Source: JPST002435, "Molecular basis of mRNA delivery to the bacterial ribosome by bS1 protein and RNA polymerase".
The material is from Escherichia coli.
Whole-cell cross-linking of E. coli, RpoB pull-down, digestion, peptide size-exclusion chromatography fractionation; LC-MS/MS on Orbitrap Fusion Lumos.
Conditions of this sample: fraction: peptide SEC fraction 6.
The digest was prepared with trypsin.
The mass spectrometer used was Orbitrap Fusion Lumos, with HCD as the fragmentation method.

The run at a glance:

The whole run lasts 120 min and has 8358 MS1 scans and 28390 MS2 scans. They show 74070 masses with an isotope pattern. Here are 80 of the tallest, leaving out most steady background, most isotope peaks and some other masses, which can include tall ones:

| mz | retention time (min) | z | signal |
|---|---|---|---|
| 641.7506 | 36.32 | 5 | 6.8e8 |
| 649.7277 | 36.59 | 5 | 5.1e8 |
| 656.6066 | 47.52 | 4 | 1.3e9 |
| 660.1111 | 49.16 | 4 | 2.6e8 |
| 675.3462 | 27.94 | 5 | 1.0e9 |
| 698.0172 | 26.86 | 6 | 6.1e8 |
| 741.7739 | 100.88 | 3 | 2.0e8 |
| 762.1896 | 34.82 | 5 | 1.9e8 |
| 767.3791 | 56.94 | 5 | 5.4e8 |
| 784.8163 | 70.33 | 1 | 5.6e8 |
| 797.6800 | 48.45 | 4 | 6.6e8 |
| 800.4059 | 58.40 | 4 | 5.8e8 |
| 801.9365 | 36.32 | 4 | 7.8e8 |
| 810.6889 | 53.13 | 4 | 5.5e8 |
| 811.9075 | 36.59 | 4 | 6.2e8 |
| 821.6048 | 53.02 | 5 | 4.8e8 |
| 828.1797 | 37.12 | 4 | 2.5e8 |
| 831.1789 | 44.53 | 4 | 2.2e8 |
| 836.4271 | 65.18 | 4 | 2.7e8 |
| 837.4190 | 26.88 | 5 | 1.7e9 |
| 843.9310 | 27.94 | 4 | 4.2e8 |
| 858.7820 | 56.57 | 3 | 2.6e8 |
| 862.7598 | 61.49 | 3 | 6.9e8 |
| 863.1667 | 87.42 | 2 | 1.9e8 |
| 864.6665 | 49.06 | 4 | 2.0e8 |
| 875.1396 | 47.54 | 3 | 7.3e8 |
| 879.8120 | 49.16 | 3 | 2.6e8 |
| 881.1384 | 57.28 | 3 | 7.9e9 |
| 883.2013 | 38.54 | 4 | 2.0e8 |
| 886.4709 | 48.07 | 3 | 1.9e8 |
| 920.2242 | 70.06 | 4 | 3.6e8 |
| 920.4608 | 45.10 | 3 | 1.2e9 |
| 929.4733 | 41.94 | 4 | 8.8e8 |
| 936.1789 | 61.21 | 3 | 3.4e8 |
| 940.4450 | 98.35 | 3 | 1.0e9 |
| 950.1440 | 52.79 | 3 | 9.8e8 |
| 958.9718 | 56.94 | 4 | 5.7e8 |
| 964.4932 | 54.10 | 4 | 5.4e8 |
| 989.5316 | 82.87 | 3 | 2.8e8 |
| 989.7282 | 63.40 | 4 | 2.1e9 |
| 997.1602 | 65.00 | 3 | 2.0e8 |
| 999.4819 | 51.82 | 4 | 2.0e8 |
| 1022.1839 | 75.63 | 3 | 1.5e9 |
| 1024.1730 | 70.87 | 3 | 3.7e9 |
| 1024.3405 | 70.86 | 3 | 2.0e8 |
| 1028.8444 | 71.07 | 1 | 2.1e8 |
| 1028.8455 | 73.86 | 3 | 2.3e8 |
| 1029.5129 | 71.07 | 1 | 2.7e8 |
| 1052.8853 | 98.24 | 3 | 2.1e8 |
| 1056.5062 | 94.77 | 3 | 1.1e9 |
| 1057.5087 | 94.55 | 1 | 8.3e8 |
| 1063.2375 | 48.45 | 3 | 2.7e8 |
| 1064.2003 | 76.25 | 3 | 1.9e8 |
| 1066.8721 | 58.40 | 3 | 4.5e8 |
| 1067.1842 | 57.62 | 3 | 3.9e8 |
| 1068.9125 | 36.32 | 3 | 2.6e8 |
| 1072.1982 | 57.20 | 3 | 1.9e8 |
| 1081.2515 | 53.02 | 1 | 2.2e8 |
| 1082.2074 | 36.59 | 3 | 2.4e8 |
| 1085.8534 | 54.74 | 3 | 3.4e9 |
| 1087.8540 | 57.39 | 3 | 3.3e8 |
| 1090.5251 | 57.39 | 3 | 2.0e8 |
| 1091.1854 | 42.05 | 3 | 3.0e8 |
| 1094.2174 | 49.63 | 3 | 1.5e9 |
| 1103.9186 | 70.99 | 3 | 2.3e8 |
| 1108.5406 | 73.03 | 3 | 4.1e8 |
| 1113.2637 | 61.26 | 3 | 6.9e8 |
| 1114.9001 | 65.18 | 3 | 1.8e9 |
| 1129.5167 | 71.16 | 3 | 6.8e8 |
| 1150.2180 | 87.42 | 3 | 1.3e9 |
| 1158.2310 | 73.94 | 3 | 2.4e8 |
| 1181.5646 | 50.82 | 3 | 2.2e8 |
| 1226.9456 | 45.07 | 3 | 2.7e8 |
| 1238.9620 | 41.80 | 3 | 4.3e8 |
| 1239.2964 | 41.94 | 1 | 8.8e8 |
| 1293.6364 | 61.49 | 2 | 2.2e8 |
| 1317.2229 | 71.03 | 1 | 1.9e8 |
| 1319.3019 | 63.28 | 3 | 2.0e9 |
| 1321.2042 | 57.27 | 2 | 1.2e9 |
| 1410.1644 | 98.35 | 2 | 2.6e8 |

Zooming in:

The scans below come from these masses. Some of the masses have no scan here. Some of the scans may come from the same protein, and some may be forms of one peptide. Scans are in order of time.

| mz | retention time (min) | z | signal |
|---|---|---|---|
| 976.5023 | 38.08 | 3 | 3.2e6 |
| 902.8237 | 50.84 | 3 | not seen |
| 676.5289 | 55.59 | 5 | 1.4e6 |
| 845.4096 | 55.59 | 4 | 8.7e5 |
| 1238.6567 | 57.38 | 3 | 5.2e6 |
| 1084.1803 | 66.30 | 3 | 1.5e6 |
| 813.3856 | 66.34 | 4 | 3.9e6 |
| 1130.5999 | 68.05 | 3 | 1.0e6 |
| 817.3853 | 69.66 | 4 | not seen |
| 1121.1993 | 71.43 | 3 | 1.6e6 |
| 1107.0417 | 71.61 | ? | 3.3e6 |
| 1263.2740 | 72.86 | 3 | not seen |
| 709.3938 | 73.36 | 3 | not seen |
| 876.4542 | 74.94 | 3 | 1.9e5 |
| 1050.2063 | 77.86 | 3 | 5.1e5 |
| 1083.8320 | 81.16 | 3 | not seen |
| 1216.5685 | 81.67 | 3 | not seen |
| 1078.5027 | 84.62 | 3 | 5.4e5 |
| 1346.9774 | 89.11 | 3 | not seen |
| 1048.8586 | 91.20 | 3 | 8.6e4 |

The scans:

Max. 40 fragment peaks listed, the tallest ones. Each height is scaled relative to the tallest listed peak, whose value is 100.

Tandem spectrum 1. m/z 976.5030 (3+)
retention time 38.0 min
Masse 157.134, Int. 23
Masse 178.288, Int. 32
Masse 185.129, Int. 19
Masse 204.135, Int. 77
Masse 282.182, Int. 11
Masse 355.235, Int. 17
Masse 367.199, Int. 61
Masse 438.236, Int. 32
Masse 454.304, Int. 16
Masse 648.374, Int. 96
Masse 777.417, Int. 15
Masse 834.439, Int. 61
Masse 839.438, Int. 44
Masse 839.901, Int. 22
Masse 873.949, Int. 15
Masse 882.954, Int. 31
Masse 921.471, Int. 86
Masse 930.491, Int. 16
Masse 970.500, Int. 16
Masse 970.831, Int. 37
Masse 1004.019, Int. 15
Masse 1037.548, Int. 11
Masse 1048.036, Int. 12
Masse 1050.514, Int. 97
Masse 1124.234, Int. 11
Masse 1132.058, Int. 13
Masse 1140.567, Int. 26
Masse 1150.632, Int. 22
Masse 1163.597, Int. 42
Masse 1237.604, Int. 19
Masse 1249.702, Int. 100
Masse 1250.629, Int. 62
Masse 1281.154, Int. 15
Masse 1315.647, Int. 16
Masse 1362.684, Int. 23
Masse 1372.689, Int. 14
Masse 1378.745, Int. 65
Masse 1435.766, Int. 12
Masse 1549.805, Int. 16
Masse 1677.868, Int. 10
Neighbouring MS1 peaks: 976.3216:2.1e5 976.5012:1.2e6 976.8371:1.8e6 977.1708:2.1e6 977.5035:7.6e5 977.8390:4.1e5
Match: AIIGVMVESHLVEGNQSLESGEPLAYGK
Conf.: very high
Source protein: Phospho-2-dehydro-3-deoxyheptonate aldolase, Phe-sensitive (aroG, P0AB92)
Annotated peaks: 204.135 (y2); 367.199 (y3); 438.236 (y4); 648.374 (y6); 777.417 (y7); 834.439 (y8); 921.471 (y9); 1050.514 (y10); 1163.597 (y11); 1250.629 (y12); 839.901 (y16^2+); 1237.604 (y23^2+); 1315.647 (y25^2+); 185.129 (b2); 355.235 (b4); 454.304 (b5); 1037.548 (b10); 1150.632 (b11); 1249.702 (b12); 1378.745 (b13); 1435.766 (b14); 1549.805 (b15); 1677.868 (b16); 839.438 (b16^2+); 882.954 (b17^2+); 1004.019 (b19^2+); 1140.567 (b22^2+); 1281.154 (b25^2+); 1362.684 (b26^2+); 873.949 (b17-H2O^2+); 930.491 (b18-H2O^2+); 1132.058 (b22-NH3^2+); 157.134 (a2); 970.500 (p-H2O^3+); 970.831 (p-NH3^3+); 282.182 (internal PLA)

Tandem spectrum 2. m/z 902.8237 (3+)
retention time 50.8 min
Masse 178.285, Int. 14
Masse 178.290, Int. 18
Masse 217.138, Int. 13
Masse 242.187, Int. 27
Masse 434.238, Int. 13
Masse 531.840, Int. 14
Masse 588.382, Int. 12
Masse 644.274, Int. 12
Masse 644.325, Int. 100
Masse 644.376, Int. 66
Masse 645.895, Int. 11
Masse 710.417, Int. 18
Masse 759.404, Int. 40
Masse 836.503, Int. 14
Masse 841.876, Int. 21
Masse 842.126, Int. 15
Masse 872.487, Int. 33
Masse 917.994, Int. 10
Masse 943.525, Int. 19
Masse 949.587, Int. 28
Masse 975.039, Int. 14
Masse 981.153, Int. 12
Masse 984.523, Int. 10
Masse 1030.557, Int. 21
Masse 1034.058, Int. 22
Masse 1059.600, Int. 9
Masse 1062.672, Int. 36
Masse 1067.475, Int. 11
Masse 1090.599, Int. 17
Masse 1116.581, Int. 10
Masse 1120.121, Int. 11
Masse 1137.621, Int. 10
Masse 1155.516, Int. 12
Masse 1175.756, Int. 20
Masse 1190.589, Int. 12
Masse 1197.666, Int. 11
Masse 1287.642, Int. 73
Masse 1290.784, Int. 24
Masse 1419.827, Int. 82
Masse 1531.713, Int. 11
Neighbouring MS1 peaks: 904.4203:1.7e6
Match: GIAIRPEVLLLDEPC[+57.0215]SALDPISTGR[+14.0157]
Conf.: high
Source protein: Phosphate import ATP-binding protein PstB (pstB, P0AAH2)
Annotated peaks: 434.238 (y4); 644.376 (y6); 759.404 (y7); 872.487 (y8); 943.525 (y9); 1030.557 (y10); 1190.589 (y11); 1287.642 (y12); 644.325 (y12^2+); 1531.713 (y14); 836.503 (b8); 949.587 (b9); 1062.672 (b10); 531.840 (b10^2+); 1175.756 (b11); 588.382 (b11^2+); 1290.784 (b12); 645.895 (b12^2+); 1419.827 (b13); 710.417 (b13^2+); 917.994 (b17^2+); 644.274 (internal PC[+57.0215]SALD)

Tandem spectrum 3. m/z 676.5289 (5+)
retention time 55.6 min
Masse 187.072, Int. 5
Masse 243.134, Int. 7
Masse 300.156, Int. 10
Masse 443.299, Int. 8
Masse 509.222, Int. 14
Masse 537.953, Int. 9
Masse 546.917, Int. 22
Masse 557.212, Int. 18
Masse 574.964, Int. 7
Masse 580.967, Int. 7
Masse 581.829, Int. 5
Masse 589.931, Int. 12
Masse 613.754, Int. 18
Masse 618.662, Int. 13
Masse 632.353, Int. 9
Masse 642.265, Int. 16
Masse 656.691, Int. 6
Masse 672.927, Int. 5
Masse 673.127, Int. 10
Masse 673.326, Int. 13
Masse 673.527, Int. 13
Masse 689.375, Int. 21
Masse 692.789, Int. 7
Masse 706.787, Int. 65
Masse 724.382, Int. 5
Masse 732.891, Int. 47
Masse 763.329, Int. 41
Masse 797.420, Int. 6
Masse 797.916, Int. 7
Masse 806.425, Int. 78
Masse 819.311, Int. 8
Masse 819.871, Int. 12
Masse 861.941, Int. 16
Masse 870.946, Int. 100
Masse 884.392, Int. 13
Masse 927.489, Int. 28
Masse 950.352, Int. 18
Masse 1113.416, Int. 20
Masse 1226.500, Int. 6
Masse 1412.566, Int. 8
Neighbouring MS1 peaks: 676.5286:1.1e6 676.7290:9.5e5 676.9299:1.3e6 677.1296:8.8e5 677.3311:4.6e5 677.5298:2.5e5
Match: C[+57.0215]SDHTAFMYLGELIEFSNTDDLFTKPAKK
Conf.: very high
Source protein: Phosphate import ATP-binding protein PstB (pstB, P0AAH2)
Annotated peaks: 443.299 (y4); 581.829 (y10^2+); 632.353 (y11^2+); 689.375 (y12^2+); 732.891 (y13^2+); 806.425 (y14^2+); 537.953 (y14^3+); 870.946 (y15^2+); 580.967 (y15^3+); 927.489 (y16^2+); 618.662 (y16^3+); 819.311 (b7); 950.352 (b8); 1113.416 (b9); 557.212 (b9^2+); 1226.500 (b10); 613.754 (b10^2+); 642.265 (b11^2+); 1412.566 (b12); 706.787 (b12^2+); 763.329 (b13^2+); 819.871 (b14^2+); 884.392 (b15^2+); 724.382 (y13-NH3^2+); 797.420 (y14-H2O^2+); 797.916 (y14-NH3^2+); 861.941 (y15-H2O^2+); 672.927 (p-H2O^5+); 673.127 (p-NH3^5+); 187.072 (internal GE); 243.134 (internal EL); 300.156 (internal LGE); 673.326 (p-NH3^5+ isotope); 673.527 (p-NH3^5+ 2nd isotope)

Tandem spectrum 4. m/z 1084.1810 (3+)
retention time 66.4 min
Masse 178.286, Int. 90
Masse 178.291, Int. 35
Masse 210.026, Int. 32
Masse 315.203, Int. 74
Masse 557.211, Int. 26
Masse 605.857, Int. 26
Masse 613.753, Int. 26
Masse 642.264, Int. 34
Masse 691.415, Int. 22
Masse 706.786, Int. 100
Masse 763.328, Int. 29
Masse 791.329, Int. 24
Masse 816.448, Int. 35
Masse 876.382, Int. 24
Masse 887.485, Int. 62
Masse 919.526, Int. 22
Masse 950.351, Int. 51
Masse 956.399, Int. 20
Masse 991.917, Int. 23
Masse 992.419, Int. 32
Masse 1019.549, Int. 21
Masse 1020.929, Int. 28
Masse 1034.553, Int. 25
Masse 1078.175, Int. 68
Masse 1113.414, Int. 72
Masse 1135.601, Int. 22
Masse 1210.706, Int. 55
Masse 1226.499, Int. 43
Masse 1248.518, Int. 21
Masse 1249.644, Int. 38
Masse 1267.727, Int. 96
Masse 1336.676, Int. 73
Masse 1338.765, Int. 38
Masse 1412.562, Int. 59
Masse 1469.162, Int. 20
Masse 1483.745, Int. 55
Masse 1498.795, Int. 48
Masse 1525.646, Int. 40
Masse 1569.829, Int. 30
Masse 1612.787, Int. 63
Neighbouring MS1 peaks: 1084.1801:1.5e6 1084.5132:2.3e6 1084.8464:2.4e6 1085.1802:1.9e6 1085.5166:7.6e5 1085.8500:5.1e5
Against scan 3, this peptide measures about 128.09 Da lighter. Recurring here: that scan's b9, b9^2+, b10, b10^2+, b11^2+, b12, b12^2+ and b13^2+. Shifted by that mass: that scan's y4 to 315.203 (y3 here).
Match: C[+57.0215]SDHTAFMYLGELIEFSNTDDLFTKPAK
Conf.: very high
Source protein: Phosphate import ATP-binding protein PstB (pstB, P0AAH2)
Annotated peaks: 315.203 (y3); 691.415 (y6); 919.526 (y8); 1034.553 (y9); 1135.601 (y10); 1249.644 (y11); 1336.676 (y12); 1483.745 (y13); 1612.787 (y14); 950.351 (b8); 1113.414 (b9); 557.211 (b9^2+); 1226.499 (b10); 613.753 (b10^2+); 642.264 (b11^2+); 1412.562 (b12); 706.786 (b12^2+); 1525.646 (b13); 763.328 (b13^2+); 1078.175 (p-H2O^3+)

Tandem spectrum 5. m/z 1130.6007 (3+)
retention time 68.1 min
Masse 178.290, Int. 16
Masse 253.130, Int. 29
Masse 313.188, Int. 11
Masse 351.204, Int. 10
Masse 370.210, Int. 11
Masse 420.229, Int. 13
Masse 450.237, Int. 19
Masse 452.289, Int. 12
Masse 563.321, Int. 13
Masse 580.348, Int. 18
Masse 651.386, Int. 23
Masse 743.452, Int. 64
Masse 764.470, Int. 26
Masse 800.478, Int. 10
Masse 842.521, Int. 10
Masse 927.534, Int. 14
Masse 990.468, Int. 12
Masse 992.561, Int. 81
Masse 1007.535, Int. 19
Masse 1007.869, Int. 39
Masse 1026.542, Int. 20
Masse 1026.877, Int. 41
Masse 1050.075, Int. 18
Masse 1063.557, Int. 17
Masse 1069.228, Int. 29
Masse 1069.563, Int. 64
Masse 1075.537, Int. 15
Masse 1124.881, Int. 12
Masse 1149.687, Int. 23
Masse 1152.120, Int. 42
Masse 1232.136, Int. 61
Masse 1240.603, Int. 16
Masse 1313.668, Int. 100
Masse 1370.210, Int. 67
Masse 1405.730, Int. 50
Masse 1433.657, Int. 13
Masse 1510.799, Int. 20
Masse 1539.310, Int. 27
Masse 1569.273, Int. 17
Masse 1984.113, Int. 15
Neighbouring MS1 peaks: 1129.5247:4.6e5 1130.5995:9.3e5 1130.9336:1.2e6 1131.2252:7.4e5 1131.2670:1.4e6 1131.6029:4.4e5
Match: LAQGPIALYC[+57.0215]GFDPTADSLHLGHLVPLLC[+57.0215]LK
Conf.: high
Source protein: Tyrosine--tRNA ligase (tyrS, P0AGK0)
Annotated peaks: 420.229 (y3); 743.452 (y6); 842.521 (y7); 1149.687 (y10); 800.478 (y14^2+); 1984.113 (y18); 992.561 (y18^2+); 1050.075 (y19^2+); 1152.120 (y21^2+); 1232.136 (y22^2+); 1313.668 (y23^2+); 1370.210 (y24^2+); 1405.730 (y25^2+); 1510.799 (y27^2+); 1539.310 (y28^2+); 1026.542 (y28^3+); 1069.228 (y29^3+); 313.188 (b3); 370.210 (b4); 580.348 (b6); 651.386 (b7); 764.470 (b8); 927.534 (b9); 450.237 (b5-NH3); 563.321 (b6-NH3); 1069.563 (b10-H2O); 1026.877 (y28^3+ isotope)

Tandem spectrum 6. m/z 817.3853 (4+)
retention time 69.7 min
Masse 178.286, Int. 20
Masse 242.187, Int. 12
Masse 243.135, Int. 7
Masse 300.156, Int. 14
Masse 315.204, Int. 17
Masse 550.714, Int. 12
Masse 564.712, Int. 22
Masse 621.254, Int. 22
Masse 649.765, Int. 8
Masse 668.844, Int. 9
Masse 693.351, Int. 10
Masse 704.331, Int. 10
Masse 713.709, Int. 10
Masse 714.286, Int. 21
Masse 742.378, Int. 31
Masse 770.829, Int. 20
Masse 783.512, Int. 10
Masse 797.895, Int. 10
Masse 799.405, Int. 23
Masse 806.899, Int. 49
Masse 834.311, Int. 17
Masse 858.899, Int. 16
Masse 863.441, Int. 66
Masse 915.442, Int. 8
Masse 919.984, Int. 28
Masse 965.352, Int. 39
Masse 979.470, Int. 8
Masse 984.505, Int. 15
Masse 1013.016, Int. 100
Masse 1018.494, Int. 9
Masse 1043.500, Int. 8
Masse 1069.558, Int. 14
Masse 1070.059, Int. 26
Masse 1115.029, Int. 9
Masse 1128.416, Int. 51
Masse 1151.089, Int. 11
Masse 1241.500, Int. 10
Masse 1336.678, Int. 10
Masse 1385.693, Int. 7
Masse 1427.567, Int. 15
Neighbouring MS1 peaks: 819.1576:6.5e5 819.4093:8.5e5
Match: C[+57.0215]SDHTAFM[+15.9949]YLGELIEFSNTDDLFTKPAK
Conf.: high
Source protein: Phosphate import ATP-binding protein PstB (pstB, P0AAH2)
Annotated peaks: 315.204 (y3); 1336.678 (y12); 668.844 (y12^2+); 742.378 (y13^2+); 806.899 (y14^2+); 863.441 (y15^2+); 919.984 (y16^2+); 984.505 (y17^2+); 1013.016 (y18^2+); 1069.558 (y19^2+); 1151.089 (y20^2+); 797.895 (y14-H2O^2+); 243.135 (internal EL); 300.156 (internal LGE); 1070.059 (y19^2+ isotope)

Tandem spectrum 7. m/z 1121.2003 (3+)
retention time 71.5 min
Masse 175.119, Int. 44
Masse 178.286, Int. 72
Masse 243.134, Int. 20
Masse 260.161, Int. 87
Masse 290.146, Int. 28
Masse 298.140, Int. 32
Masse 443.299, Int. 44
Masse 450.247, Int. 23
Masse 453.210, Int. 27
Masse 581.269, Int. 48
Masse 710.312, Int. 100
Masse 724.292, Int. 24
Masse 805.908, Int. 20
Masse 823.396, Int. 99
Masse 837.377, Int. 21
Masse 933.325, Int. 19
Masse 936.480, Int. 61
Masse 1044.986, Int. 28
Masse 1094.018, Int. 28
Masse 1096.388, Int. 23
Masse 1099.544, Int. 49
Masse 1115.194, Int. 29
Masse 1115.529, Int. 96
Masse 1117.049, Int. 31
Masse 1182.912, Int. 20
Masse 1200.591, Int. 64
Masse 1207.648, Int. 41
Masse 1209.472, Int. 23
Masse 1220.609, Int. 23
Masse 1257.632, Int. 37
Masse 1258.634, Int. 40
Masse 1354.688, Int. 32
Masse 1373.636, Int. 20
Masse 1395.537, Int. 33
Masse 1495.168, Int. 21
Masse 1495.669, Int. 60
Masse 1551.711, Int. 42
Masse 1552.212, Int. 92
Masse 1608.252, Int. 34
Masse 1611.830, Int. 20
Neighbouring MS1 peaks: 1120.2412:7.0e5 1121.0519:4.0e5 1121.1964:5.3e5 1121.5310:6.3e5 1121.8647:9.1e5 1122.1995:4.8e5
Match: C[+39.9949]SDHTAFMYLGELIEFSNTDDLFTKPAKK
Conf.: very low
Source protein: Phosphate import ATP-binding protein PstB (pstB, P0AAH2), if the peptide is right
Annotated peaks: 443.299 (y4); 1611.830 (y14); 933.325 (b8); 1096.388 (b9); 1209.472 (b10); 1395.537 (b12); 1608.252 (b28^2+); 1115.194 (p-H2O^3+); 1115.529 (p-NH3^3+)

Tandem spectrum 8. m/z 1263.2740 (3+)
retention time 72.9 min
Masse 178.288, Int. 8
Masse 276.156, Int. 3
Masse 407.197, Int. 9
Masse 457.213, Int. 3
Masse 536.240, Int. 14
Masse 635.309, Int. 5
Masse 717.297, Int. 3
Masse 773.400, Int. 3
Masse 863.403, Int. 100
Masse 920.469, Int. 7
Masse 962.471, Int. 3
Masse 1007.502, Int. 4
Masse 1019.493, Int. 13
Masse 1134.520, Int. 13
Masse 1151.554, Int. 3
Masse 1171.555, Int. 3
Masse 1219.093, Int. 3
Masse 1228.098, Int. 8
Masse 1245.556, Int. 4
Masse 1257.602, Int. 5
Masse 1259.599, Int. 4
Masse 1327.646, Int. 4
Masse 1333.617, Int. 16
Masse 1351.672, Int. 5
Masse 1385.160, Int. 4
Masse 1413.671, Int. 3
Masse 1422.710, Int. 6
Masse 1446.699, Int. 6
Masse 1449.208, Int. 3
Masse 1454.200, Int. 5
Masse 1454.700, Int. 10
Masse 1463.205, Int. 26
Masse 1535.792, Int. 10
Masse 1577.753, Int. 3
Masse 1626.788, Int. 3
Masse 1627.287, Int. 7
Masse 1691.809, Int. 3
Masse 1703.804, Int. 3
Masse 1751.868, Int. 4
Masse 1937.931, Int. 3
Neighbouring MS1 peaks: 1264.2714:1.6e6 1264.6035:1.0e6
Match: RITEC[+57.0215]LFSGSLSALSEADFEQLAQDGVPMVEMEK
Conf.: very high
Source protein: Tyrosine--tRNA ligase (tyrS, P0AGK0)
Annotated peaks: 276.156 (y2); 407.197 (y3); 536.240 (y4); 635.309 (y5); 863.403 (y7); 962.471 (y8); 1019.493 (y9); 1134.520 (y10); 1333.617 (y12); 1446.699 (y13); 1703.804 (y15); 773.400 (b6); 920.469 (b7); 1007.502 (b8); 1151.554 (b10); 1351.672 (b12); 1422.710 (b13); 1535.792 (b14); 1751.868 (b16); 1937.931 (b18); 1171.555 (b21^2+); 1228.098 (b22^2+); 1327.646 (b24^2+); 1385.160 (b25^2+); 1413.671 (b26^2+); 1463.205 (b27^2+); 1626.788 (b30^2+); 1245.556 (y11-NH3); 1219.093 (b22-H2O^2+); 1454.200 (b27-H2O^2+); 1454.700 (b27-NH3^2+); 1257.602 (p-NH3^3+); 457.213 (internal PMVE); 717.297 (internal PMVEME); 1627.287 (b30^2+ isotope)

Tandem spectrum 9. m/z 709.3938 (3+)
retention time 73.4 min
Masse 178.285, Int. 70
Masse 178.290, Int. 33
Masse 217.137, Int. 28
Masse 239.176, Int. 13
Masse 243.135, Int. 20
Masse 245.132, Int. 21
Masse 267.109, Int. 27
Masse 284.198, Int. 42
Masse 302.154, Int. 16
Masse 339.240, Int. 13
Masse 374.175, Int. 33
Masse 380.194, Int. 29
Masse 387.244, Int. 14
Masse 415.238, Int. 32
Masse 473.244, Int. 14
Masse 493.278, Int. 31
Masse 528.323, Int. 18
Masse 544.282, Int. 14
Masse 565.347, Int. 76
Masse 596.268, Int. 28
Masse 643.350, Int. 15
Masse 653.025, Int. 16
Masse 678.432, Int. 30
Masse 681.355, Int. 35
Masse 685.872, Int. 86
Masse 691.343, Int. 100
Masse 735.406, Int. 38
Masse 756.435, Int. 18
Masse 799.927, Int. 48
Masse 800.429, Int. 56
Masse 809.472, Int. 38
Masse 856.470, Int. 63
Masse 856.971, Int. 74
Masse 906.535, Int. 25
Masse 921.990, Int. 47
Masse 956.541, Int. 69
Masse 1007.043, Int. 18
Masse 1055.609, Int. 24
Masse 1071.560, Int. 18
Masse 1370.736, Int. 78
Match: IGIMLEVPSMVFMLPHLAK
Conf.: very high
Source protein: Phosphoenolpyruvate-dependent phosphotransferase system (ptsP, P37177)
Annotated peaks: 565.347 (y5); 678.432 (y6); 809.472 (y7); 956.541 (y8); 1055.609 (y9); 1370.736 (y12); 685.872 (y12^2+); 735.406 (y13^2+); 799.927 (y14^2+); 856.470 (y15^2+); 921.990 (y16^2+); 1007.043 (y18^2+); 284.198 (b3); 415.238 (b4); 528.323 (b5); 756.435 (b7); 1071.560 (b10); 387.244 (a4); 217.137 (internal IM-CO); 243.135 (internal LE); 245.132 (internal IM); 302.154 (internal GIM); 374.175 (internal MLE); 473.244 (internal MLEV); 800.429 (y14^2+ isotope); 856.971 (y15^2+ isotope)

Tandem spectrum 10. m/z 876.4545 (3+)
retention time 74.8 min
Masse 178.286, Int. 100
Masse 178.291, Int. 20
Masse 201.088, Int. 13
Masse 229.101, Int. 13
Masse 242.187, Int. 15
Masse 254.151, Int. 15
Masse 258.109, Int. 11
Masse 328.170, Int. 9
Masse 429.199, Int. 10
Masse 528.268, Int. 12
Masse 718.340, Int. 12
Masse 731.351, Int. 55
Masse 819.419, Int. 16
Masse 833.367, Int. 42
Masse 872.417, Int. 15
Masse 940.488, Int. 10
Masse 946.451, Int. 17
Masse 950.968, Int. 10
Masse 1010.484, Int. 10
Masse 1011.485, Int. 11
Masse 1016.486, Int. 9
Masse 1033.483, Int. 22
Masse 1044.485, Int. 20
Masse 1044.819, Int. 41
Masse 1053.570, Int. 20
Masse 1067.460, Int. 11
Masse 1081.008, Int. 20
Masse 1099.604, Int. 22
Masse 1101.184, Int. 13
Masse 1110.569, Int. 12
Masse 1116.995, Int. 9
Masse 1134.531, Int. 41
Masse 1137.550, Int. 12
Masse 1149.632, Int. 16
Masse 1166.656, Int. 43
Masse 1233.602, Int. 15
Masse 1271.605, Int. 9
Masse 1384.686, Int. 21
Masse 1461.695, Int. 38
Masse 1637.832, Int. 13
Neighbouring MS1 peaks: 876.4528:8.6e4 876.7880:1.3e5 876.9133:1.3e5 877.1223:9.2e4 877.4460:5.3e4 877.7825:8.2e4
Match: ANAATGNLNILLPMVTSLDEVDEAR
Conf.: high
Source protein: Phosphoenolpyruvate-dependent phosphotransferase system (ptsP, P37177)
Annotated peaks: 718.340 (y6); 833.367 (y7); 946.451 (y8); 1033.483 (y9); 1134.531 (y10); 1233.602 (y11); 1461.695 (y13); 731.351 (y13^2+); 940.488 (b10); 1053.570 (b11); 1166.656 (b12); 1149.632 (b12-NH3); 201.088 (internal EA); 229.101 (internal PM); 328.170 (internal PMV)

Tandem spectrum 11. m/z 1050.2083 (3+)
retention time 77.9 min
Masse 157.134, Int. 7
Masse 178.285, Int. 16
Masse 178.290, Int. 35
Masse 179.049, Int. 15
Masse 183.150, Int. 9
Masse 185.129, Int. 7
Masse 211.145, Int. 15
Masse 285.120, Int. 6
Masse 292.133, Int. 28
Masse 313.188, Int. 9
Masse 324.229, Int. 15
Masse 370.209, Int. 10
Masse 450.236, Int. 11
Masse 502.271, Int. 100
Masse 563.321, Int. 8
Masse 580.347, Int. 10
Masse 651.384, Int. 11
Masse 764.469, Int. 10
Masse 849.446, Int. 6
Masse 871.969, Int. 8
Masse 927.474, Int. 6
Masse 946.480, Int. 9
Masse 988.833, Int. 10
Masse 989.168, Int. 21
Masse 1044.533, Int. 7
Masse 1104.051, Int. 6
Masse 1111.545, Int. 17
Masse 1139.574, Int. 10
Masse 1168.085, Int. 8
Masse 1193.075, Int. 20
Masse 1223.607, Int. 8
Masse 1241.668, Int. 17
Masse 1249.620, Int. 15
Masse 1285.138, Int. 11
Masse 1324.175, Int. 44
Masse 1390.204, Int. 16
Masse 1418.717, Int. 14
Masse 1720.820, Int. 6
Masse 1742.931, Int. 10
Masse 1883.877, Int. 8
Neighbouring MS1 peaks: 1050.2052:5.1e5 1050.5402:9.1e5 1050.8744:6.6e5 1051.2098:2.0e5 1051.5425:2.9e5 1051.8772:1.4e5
Compared with scan 5, the neutral mass is about 241.18 Da lighter. The peaks in common include scan 5's b3, b4, b6, b7 and b8. Moved by the same mass, divided by the ion's charge: that scan's y3 to 179.049 (y1 here), y6 to 502.271 (y4 here), y18 to 1742.931 (y16 here), y18^2+ to 871.969 (y16^2+ here), y22^2+ to 1111.545 (y20^2+ here).
Match: LAQGPIALYC[+57.0215]GFDPTADSLHLGHLVPLLC[+57.0215]
Conf.: high
Source protein: Tyrosine--tRNA ligase (tyrS, P0AGK0)
Annotated peaks: 179.049 (y1); 292.133 (y2); 502.271 (y4); 1742.931 (y16); 871.969 (y16^2+); 1111.545 (y20^2+); 1193.075 (y21^2+); 1249.620 (y22^2+); 1285.138 (y23^2+); 1390.204 (y25^2+); 1418.717 (y26^2+); 988.833 (y27^3+); 185.129 (b2); 313.188 (b3); 370.209 (b4); 580.347 (b6); 651.384 (b7); 764.469 (b8); 1324.175 (b25^2+); 450.236 (b5-NH3); 563.321 (b6-NH3); 157.134 (a2); 1044.533 (p-NH3^3+); 183.150 (internal PI-CO); 211.145 (internal PI); 324.229 (internal PLL); 989.168 (y27^3+ isotope)

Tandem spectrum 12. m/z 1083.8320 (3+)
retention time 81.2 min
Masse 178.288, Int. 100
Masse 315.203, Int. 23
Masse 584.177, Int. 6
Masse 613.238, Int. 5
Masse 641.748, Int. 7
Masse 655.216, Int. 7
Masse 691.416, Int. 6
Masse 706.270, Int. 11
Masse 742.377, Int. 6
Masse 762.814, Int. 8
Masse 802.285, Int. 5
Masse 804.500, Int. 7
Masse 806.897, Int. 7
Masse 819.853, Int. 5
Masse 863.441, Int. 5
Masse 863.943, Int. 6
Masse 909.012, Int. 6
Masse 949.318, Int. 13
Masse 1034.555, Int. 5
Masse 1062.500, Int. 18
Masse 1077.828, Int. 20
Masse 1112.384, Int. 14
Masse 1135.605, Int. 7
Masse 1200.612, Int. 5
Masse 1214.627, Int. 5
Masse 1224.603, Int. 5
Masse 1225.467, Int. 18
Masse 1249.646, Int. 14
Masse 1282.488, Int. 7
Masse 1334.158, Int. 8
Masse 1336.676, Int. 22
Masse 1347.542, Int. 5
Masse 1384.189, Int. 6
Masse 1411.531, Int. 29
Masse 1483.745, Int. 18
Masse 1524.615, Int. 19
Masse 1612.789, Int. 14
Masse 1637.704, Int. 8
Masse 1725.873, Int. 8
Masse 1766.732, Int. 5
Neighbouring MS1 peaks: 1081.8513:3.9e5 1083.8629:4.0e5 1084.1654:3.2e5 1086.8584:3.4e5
Against scan 6, the neutral mass is about 17.04 Da lighter. Recurring here: that scan's y3, y12, y13^2+, y14^2+ and y15^2+.
Match: C[+39.9949]SDHTAFM[+15.9949]YLGELIEFSNTDDLFTKPAK
Conf.: moderate
Source protein: Phosphate import ATP-binding protein PstB (pstB, P0AAH2), if the peptide is right
Annotated peaks: 315.203 (y3); 691.416 (y6); 804.500 (y7); 1034.555 (y9); 1135.605 (y10); 1249.646 (y11); 1336.676 (y12); 1483.745 (y13); 742.377 (y13^2+); 1612.789 (y14); 806.897 (y14^2+); 1725.873 (y15); 863.441 (y15^2+); 1224.603 (y21^2+); 1384.189 (y24^2+); 584.177 (b5); 655.216 (b6); 802.285 (b7); 949.318 (b8); 1112.384 (b9); 1225.467 (b10); 613.238 (b10^2+); 1282.488 (b11); 641.748 (b11^2+); 1411.531 (b12); 706.270 (b12^2+); 1524.615 (b13); 762.814 (b13^2+); 1637.704 (b14); 1766.732 (b15); 1347.542 (b12-CH4SO); 1062.500 (p-CH4SO^3+); 1077.828 (p-H2O^3+); 863.943 (y15^2+ isotope)

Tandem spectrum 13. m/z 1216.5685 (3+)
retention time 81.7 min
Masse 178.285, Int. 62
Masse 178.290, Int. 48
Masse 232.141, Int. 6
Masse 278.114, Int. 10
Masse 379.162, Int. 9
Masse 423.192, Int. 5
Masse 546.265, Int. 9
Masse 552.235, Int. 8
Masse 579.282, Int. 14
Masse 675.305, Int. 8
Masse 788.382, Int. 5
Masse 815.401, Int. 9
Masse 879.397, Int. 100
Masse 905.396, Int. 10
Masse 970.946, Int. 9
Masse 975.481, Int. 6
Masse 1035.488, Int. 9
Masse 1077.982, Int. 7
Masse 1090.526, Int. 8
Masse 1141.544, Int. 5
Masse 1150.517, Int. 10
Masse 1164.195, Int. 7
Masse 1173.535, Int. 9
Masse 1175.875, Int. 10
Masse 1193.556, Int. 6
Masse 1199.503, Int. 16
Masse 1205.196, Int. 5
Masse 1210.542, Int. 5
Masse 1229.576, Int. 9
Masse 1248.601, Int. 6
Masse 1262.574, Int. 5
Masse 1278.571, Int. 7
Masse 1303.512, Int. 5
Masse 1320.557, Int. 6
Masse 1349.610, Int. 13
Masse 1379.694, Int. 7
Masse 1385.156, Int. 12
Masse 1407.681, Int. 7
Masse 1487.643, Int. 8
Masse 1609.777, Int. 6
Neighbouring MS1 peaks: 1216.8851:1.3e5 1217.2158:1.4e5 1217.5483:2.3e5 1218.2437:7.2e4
Match: ITEC[+57.0215]LFSGSLSALSEADFEQLAQDGVPMVEM[+15.9949]EK
Conf.: high
Source protein: Tyrosine--tRNA ligase (tyrS, P0AGK0)
Annotated peaks: 423.192 (y3); 552.235 (y4); 879.397 (y7); 1035.488 (y9); 1150.517 (y10); 1278.571 (y11); 1349.610 (y12); 675.305 (y12^2+); 1379.694 (b13); 815.401 (y7-CH4SO); 1090.526 (b10-H2O); 1248.601 (b12-H2O); 379.162 (internal FSGS)

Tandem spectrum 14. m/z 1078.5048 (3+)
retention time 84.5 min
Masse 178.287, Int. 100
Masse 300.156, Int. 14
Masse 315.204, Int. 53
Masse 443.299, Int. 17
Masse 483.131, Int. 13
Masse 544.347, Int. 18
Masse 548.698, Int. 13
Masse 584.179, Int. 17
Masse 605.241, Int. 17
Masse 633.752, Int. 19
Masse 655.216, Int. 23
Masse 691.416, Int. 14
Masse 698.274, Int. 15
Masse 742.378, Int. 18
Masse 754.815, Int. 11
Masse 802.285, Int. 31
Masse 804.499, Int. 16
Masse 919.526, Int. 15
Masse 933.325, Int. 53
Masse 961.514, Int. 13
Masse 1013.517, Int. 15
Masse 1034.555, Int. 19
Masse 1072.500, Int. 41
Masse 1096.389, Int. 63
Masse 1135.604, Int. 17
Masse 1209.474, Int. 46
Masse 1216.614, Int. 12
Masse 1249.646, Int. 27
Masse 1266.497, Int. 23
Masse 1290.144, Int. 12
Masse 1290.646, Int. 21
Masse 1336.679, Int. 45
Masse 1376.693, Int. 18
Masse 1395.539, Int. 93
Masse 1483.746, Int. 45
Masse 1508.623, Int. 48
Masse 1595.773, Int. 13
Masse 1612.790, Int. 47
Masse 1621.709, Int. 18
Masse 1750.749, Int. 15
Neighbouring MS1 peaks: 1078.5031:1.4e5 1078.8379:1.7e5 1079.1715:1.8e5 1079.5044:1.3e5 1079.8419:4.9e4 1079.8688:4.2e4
Against scan 4, the neutral mass is about 17.03 Da lighter. Shared peaks include scan 4's y6, y8, y9, y10, y11, y12, y13 and y14. Shifted by that mass, divided by the ion's charge: scan 4's b8 to 933.325, b9 to 1096.389, b9^2+ to 548.698, b10 to 1209.474, b10^2+ to 605.241.
Match: C[+39.9949]SDHTAFMYLGELIEFSNTDDLFTKPAK
Conf.: moderate
Source protein: Phosphate import ATP-binding protein PstB (pstB, P0AAH2), if the peptide is right
Annotated peaks: 315.204 (y3); 443.299 (y4); 544.347 (y5); 691.416 (y6); 804.499 (y7); 919.526 (y8); 1034.555 (y9); 1135.604 (y10); 1249.646 (y11); 1336.679 (y12); 1483.746 (y13); 742.378 (y13^2+); 1612.790 (y14); 1216.614 (y21^2+); 1290.144 (y22^2+); 483.131 (b4); 584.179 (b5); 655.216 (b6); 802.285 (b7); 933.325 (b8); 1096.389 (b9); 548.698 (b9^2+); 1209.474 (b10); 605.241 (b10^2+); 1266.497 (b11); 633.752 (b11^2+); 1395.539 (b12); 698.274 (b12^2+); 1508.623 (b13); 754.815 (b13^2+); 1621.709 (b14); 1750.749 (b15); 1595.773 (y14-NH3); 1072.500 (p-H2O^3+); 300.156 (internal LGE); 1290.646 (y22^2+ isotope)

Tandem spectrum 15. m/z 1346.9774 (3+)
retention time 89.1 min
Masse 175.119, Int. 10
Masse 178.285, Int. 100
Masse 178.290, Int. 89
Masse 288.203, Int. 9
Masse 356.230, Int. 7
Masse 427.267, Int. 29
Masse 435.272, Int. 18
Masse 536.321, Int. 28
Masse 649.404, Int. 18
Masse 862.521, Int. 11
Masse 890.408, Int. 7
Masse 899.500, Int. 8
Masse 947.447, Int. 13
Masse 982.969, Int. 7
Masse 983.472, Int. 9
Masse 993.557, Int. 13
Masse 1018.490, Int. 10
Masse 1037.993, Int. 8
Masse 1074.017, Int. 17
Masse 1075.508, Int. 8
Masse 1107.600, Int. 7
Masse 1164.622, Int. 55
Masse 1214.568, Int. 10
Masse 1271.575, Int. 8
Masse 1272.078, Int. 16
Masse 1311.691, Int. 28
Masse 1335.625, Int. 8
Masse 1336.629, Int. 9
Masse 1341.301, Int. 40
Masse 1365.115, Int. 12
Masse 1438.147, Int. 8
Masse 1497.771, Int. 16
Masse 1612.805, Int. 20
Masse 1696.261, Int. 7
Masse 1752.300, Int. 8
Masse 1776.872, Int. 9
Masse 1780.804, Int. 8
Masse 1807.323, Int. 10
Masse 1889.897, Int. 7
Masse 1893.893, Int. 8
Match: KQVAPFLDFDC[+57.0215]GEN[+0.9840]SAIAANNYDWFGNMNVLTFLR
Conf.: low
Also possible: KQVAPFLDFDC[+57.0215]GENSAIAANNYDWFGNMNVLTFLR isolated at M+1 - very low
The extra dalton could be deamidation or an isotope peak.
Source protein: Tyrosine--tRNA ligase (tyrS, P0AGK0), if the peptide is right
Annotated peaks for the leading candidate: 175.119 (y1); 288.203 (y2); 435.272 (y3); 536.321 (y4); 649.404 (y5); 862.521 (y7); 993.557 (y8); 1107.600 (y9); 1164.622 (y10); 1311.691 (y11); 1497.771 (y12); 1612.805 (y13); 1889.897 (y15); 1037.993 (y17^2+); 356.230 (b3); 427.267 (b4); 899.500 (b8); 1780.804 (b16); 1893.893 (b17); 947.447 (b17^2+); 982.969 (b18^2+); 1018.490 (b19^2+); 1075.508 (b20^2+); 1271.575 (b23^2+); 1438.147 (b25^2+); 1752.300 (b31^2+); 1341.301 (p-NH3^3+); 983.472 (b18^2+ isotope); 1272.078 (b23^2+ isotope)

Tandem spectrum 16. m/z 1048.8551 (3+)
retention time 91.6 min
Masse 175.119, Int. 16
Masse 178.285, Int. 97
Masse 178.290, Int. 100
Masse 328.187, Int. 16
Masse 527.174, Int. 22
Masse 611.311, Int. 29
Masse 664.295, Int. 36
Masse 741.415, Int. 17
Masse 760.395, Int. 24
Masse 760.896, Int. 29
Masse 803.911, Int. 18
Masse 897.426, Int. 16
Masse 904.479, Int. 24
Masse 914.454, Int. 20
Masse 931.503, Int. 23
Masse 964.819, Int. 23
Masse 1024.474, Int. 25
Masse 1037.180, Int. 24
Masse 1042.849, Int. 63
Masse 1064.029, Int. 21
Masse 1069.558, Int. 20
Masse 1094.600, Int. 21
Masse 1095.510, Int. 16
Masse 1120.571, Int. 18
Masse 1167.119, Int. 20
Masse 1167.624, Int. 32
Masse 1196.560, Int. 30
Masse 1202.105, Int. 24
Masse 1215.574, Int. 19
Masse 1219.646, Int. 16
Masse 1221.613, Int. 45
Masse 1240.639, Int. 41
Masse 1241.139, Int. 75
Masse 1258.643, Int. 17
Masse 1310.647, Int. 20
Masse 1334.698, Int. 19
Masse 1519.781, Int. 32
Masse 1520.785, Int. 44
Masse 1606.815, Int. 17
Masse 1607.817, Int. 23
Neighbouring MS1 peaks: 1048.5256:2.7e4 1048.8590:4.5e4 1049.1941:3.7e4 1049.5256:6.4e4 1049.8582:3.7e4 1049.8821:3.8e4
Match: QQDGDYSYLADILQTVLPDVAWHNNIR
Conf.: low
Source protein: 2-dehydropantoate 2-reductase (panE, Q8XE72), if the peptide is right
Annotated peaks: 175.119 (y1); 1221.613 (y10); 611.311 (y10^2+); 1334.698 (y11); 1094.600 (y19^2+); 1219.646 (y21^2+); 1167.119 (y20-H2O^2+); 1167.624 (y20-NH3^2+); 527.174 (b5-NH3); 1042.849 (p-H2O^3+)

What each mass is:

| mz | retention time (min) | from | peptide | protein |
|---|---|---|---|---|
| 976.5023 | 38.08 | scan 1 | AIIGVMVESHLVEGNQSLESGEPLAYGK | aroG |
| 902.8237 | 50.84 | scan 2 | GIAIRPEVLLLDEPC[+57.0215]SALDPISTGR[+14.0157] | pstB |
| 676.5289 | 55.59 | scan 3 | C[+57.0215]SDHTAFMYLGELIEFSNTDDLFTKPAKK | pstB |
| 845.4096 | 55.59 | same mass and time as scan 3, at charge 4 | C[+57.0215]SDHTAFMYLGELIEFSNTDDLFTKPAKK | pstB |
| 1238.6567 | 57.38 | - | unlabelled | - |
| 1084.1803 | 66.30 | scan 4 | C[+57.0215]SDHTAFMYLGELIEFSNTDDLFTKPAK | pstB |
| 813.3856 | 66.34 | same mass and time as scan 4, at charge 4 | C[+57.0215]SDHTAFMYLGELIEFSNTDDLFTKPAK | pstB |
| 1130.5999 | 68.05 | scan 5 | LAQGPIALYC[+57.0215]GFDPTADSLHLGHLVPLLC[+57.0215]LK | tyrS |
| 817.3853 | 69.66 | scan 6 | C[+57.0215]SDHTAFM[+15.9949]YLGELIEFSNTDDLFTKPAK | pstB |
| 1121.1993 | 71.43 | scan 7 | C[+39.9949]SDHTAFMYLGELIEFSNTDDLFTKPAKK (only a guess) | pstB, if the peptide is right |
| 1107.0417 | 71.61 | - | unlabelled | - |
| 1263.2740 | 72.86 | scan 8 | RITEC[+57.0215]LFSGSLSALSEADFEQLAQDGVPMVEMEK | tyrS |
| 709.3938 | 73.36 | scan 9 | IGIMLEVPSMVFMLPHLAK | ptsP |
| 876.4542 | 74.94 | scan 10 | ANAATGNLNILLPMVTSLDEVDEAR | ptsP |
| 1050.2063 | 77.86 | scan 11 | LAQGPIALYC[+57.0215]GFDPTADSLHLGHLVPLLC[+57.0215] | tyrS |
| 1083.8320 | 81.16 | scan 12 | C[+39.9949]SDHTAFM[+15.9949]YLGELIEFSNTDDLFTKPAK (uncertain) | pstB, if the peptide is right |
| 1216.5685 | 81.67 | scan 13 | ITEC[+57.0215]LFSGSLSALSEADFEQLAQDGVPMVEM[+15.9949]EK | tyrS |
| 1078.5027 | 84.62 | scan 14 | C[+39.9949]SDHTAFMYLGELIEFSNTDDLFTKPAK (uncertain) | pstB, if the peptide is right |
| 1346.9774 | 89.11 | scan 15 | KQVAPFLDFDC[+57.0215]GEN[+0.9840]SAIAANNYDWFGNMNVLTFLR (uncertain) | tyrS, if the peptide is right |
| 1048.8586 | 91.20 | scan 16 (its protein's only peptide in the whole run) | QQDGDYSYLADILQTVLPDVAWHNNIR (uncertain) | panE, if the peptide is right (rests on one peptide) |

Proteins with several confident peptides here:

- Scans 2, 3, 4 and 6: 3 peptides of Phosphate import ATP-binding protein PstB (pstB, P0AAH2). These scans cover residues 167-191 and 218-246 of its 257 residues. Scans 7, 12 and 14 may belong here too.
- Scans 5, 8, 11 and 13: 4 peptides of Tyrosine--tRNA ligase (tyrS, P0AGK0). These scans cover residues 29-59 and 322-355 of its 424 residues. Scan 15 may belong here too.
- Scans 9 and 10: 2 peptides of Phosphoenolpyruvate-dependent phosphotransferase system (ptsP, P37177). These scans cover residues 545-569 and 592-610 of its 748 residues.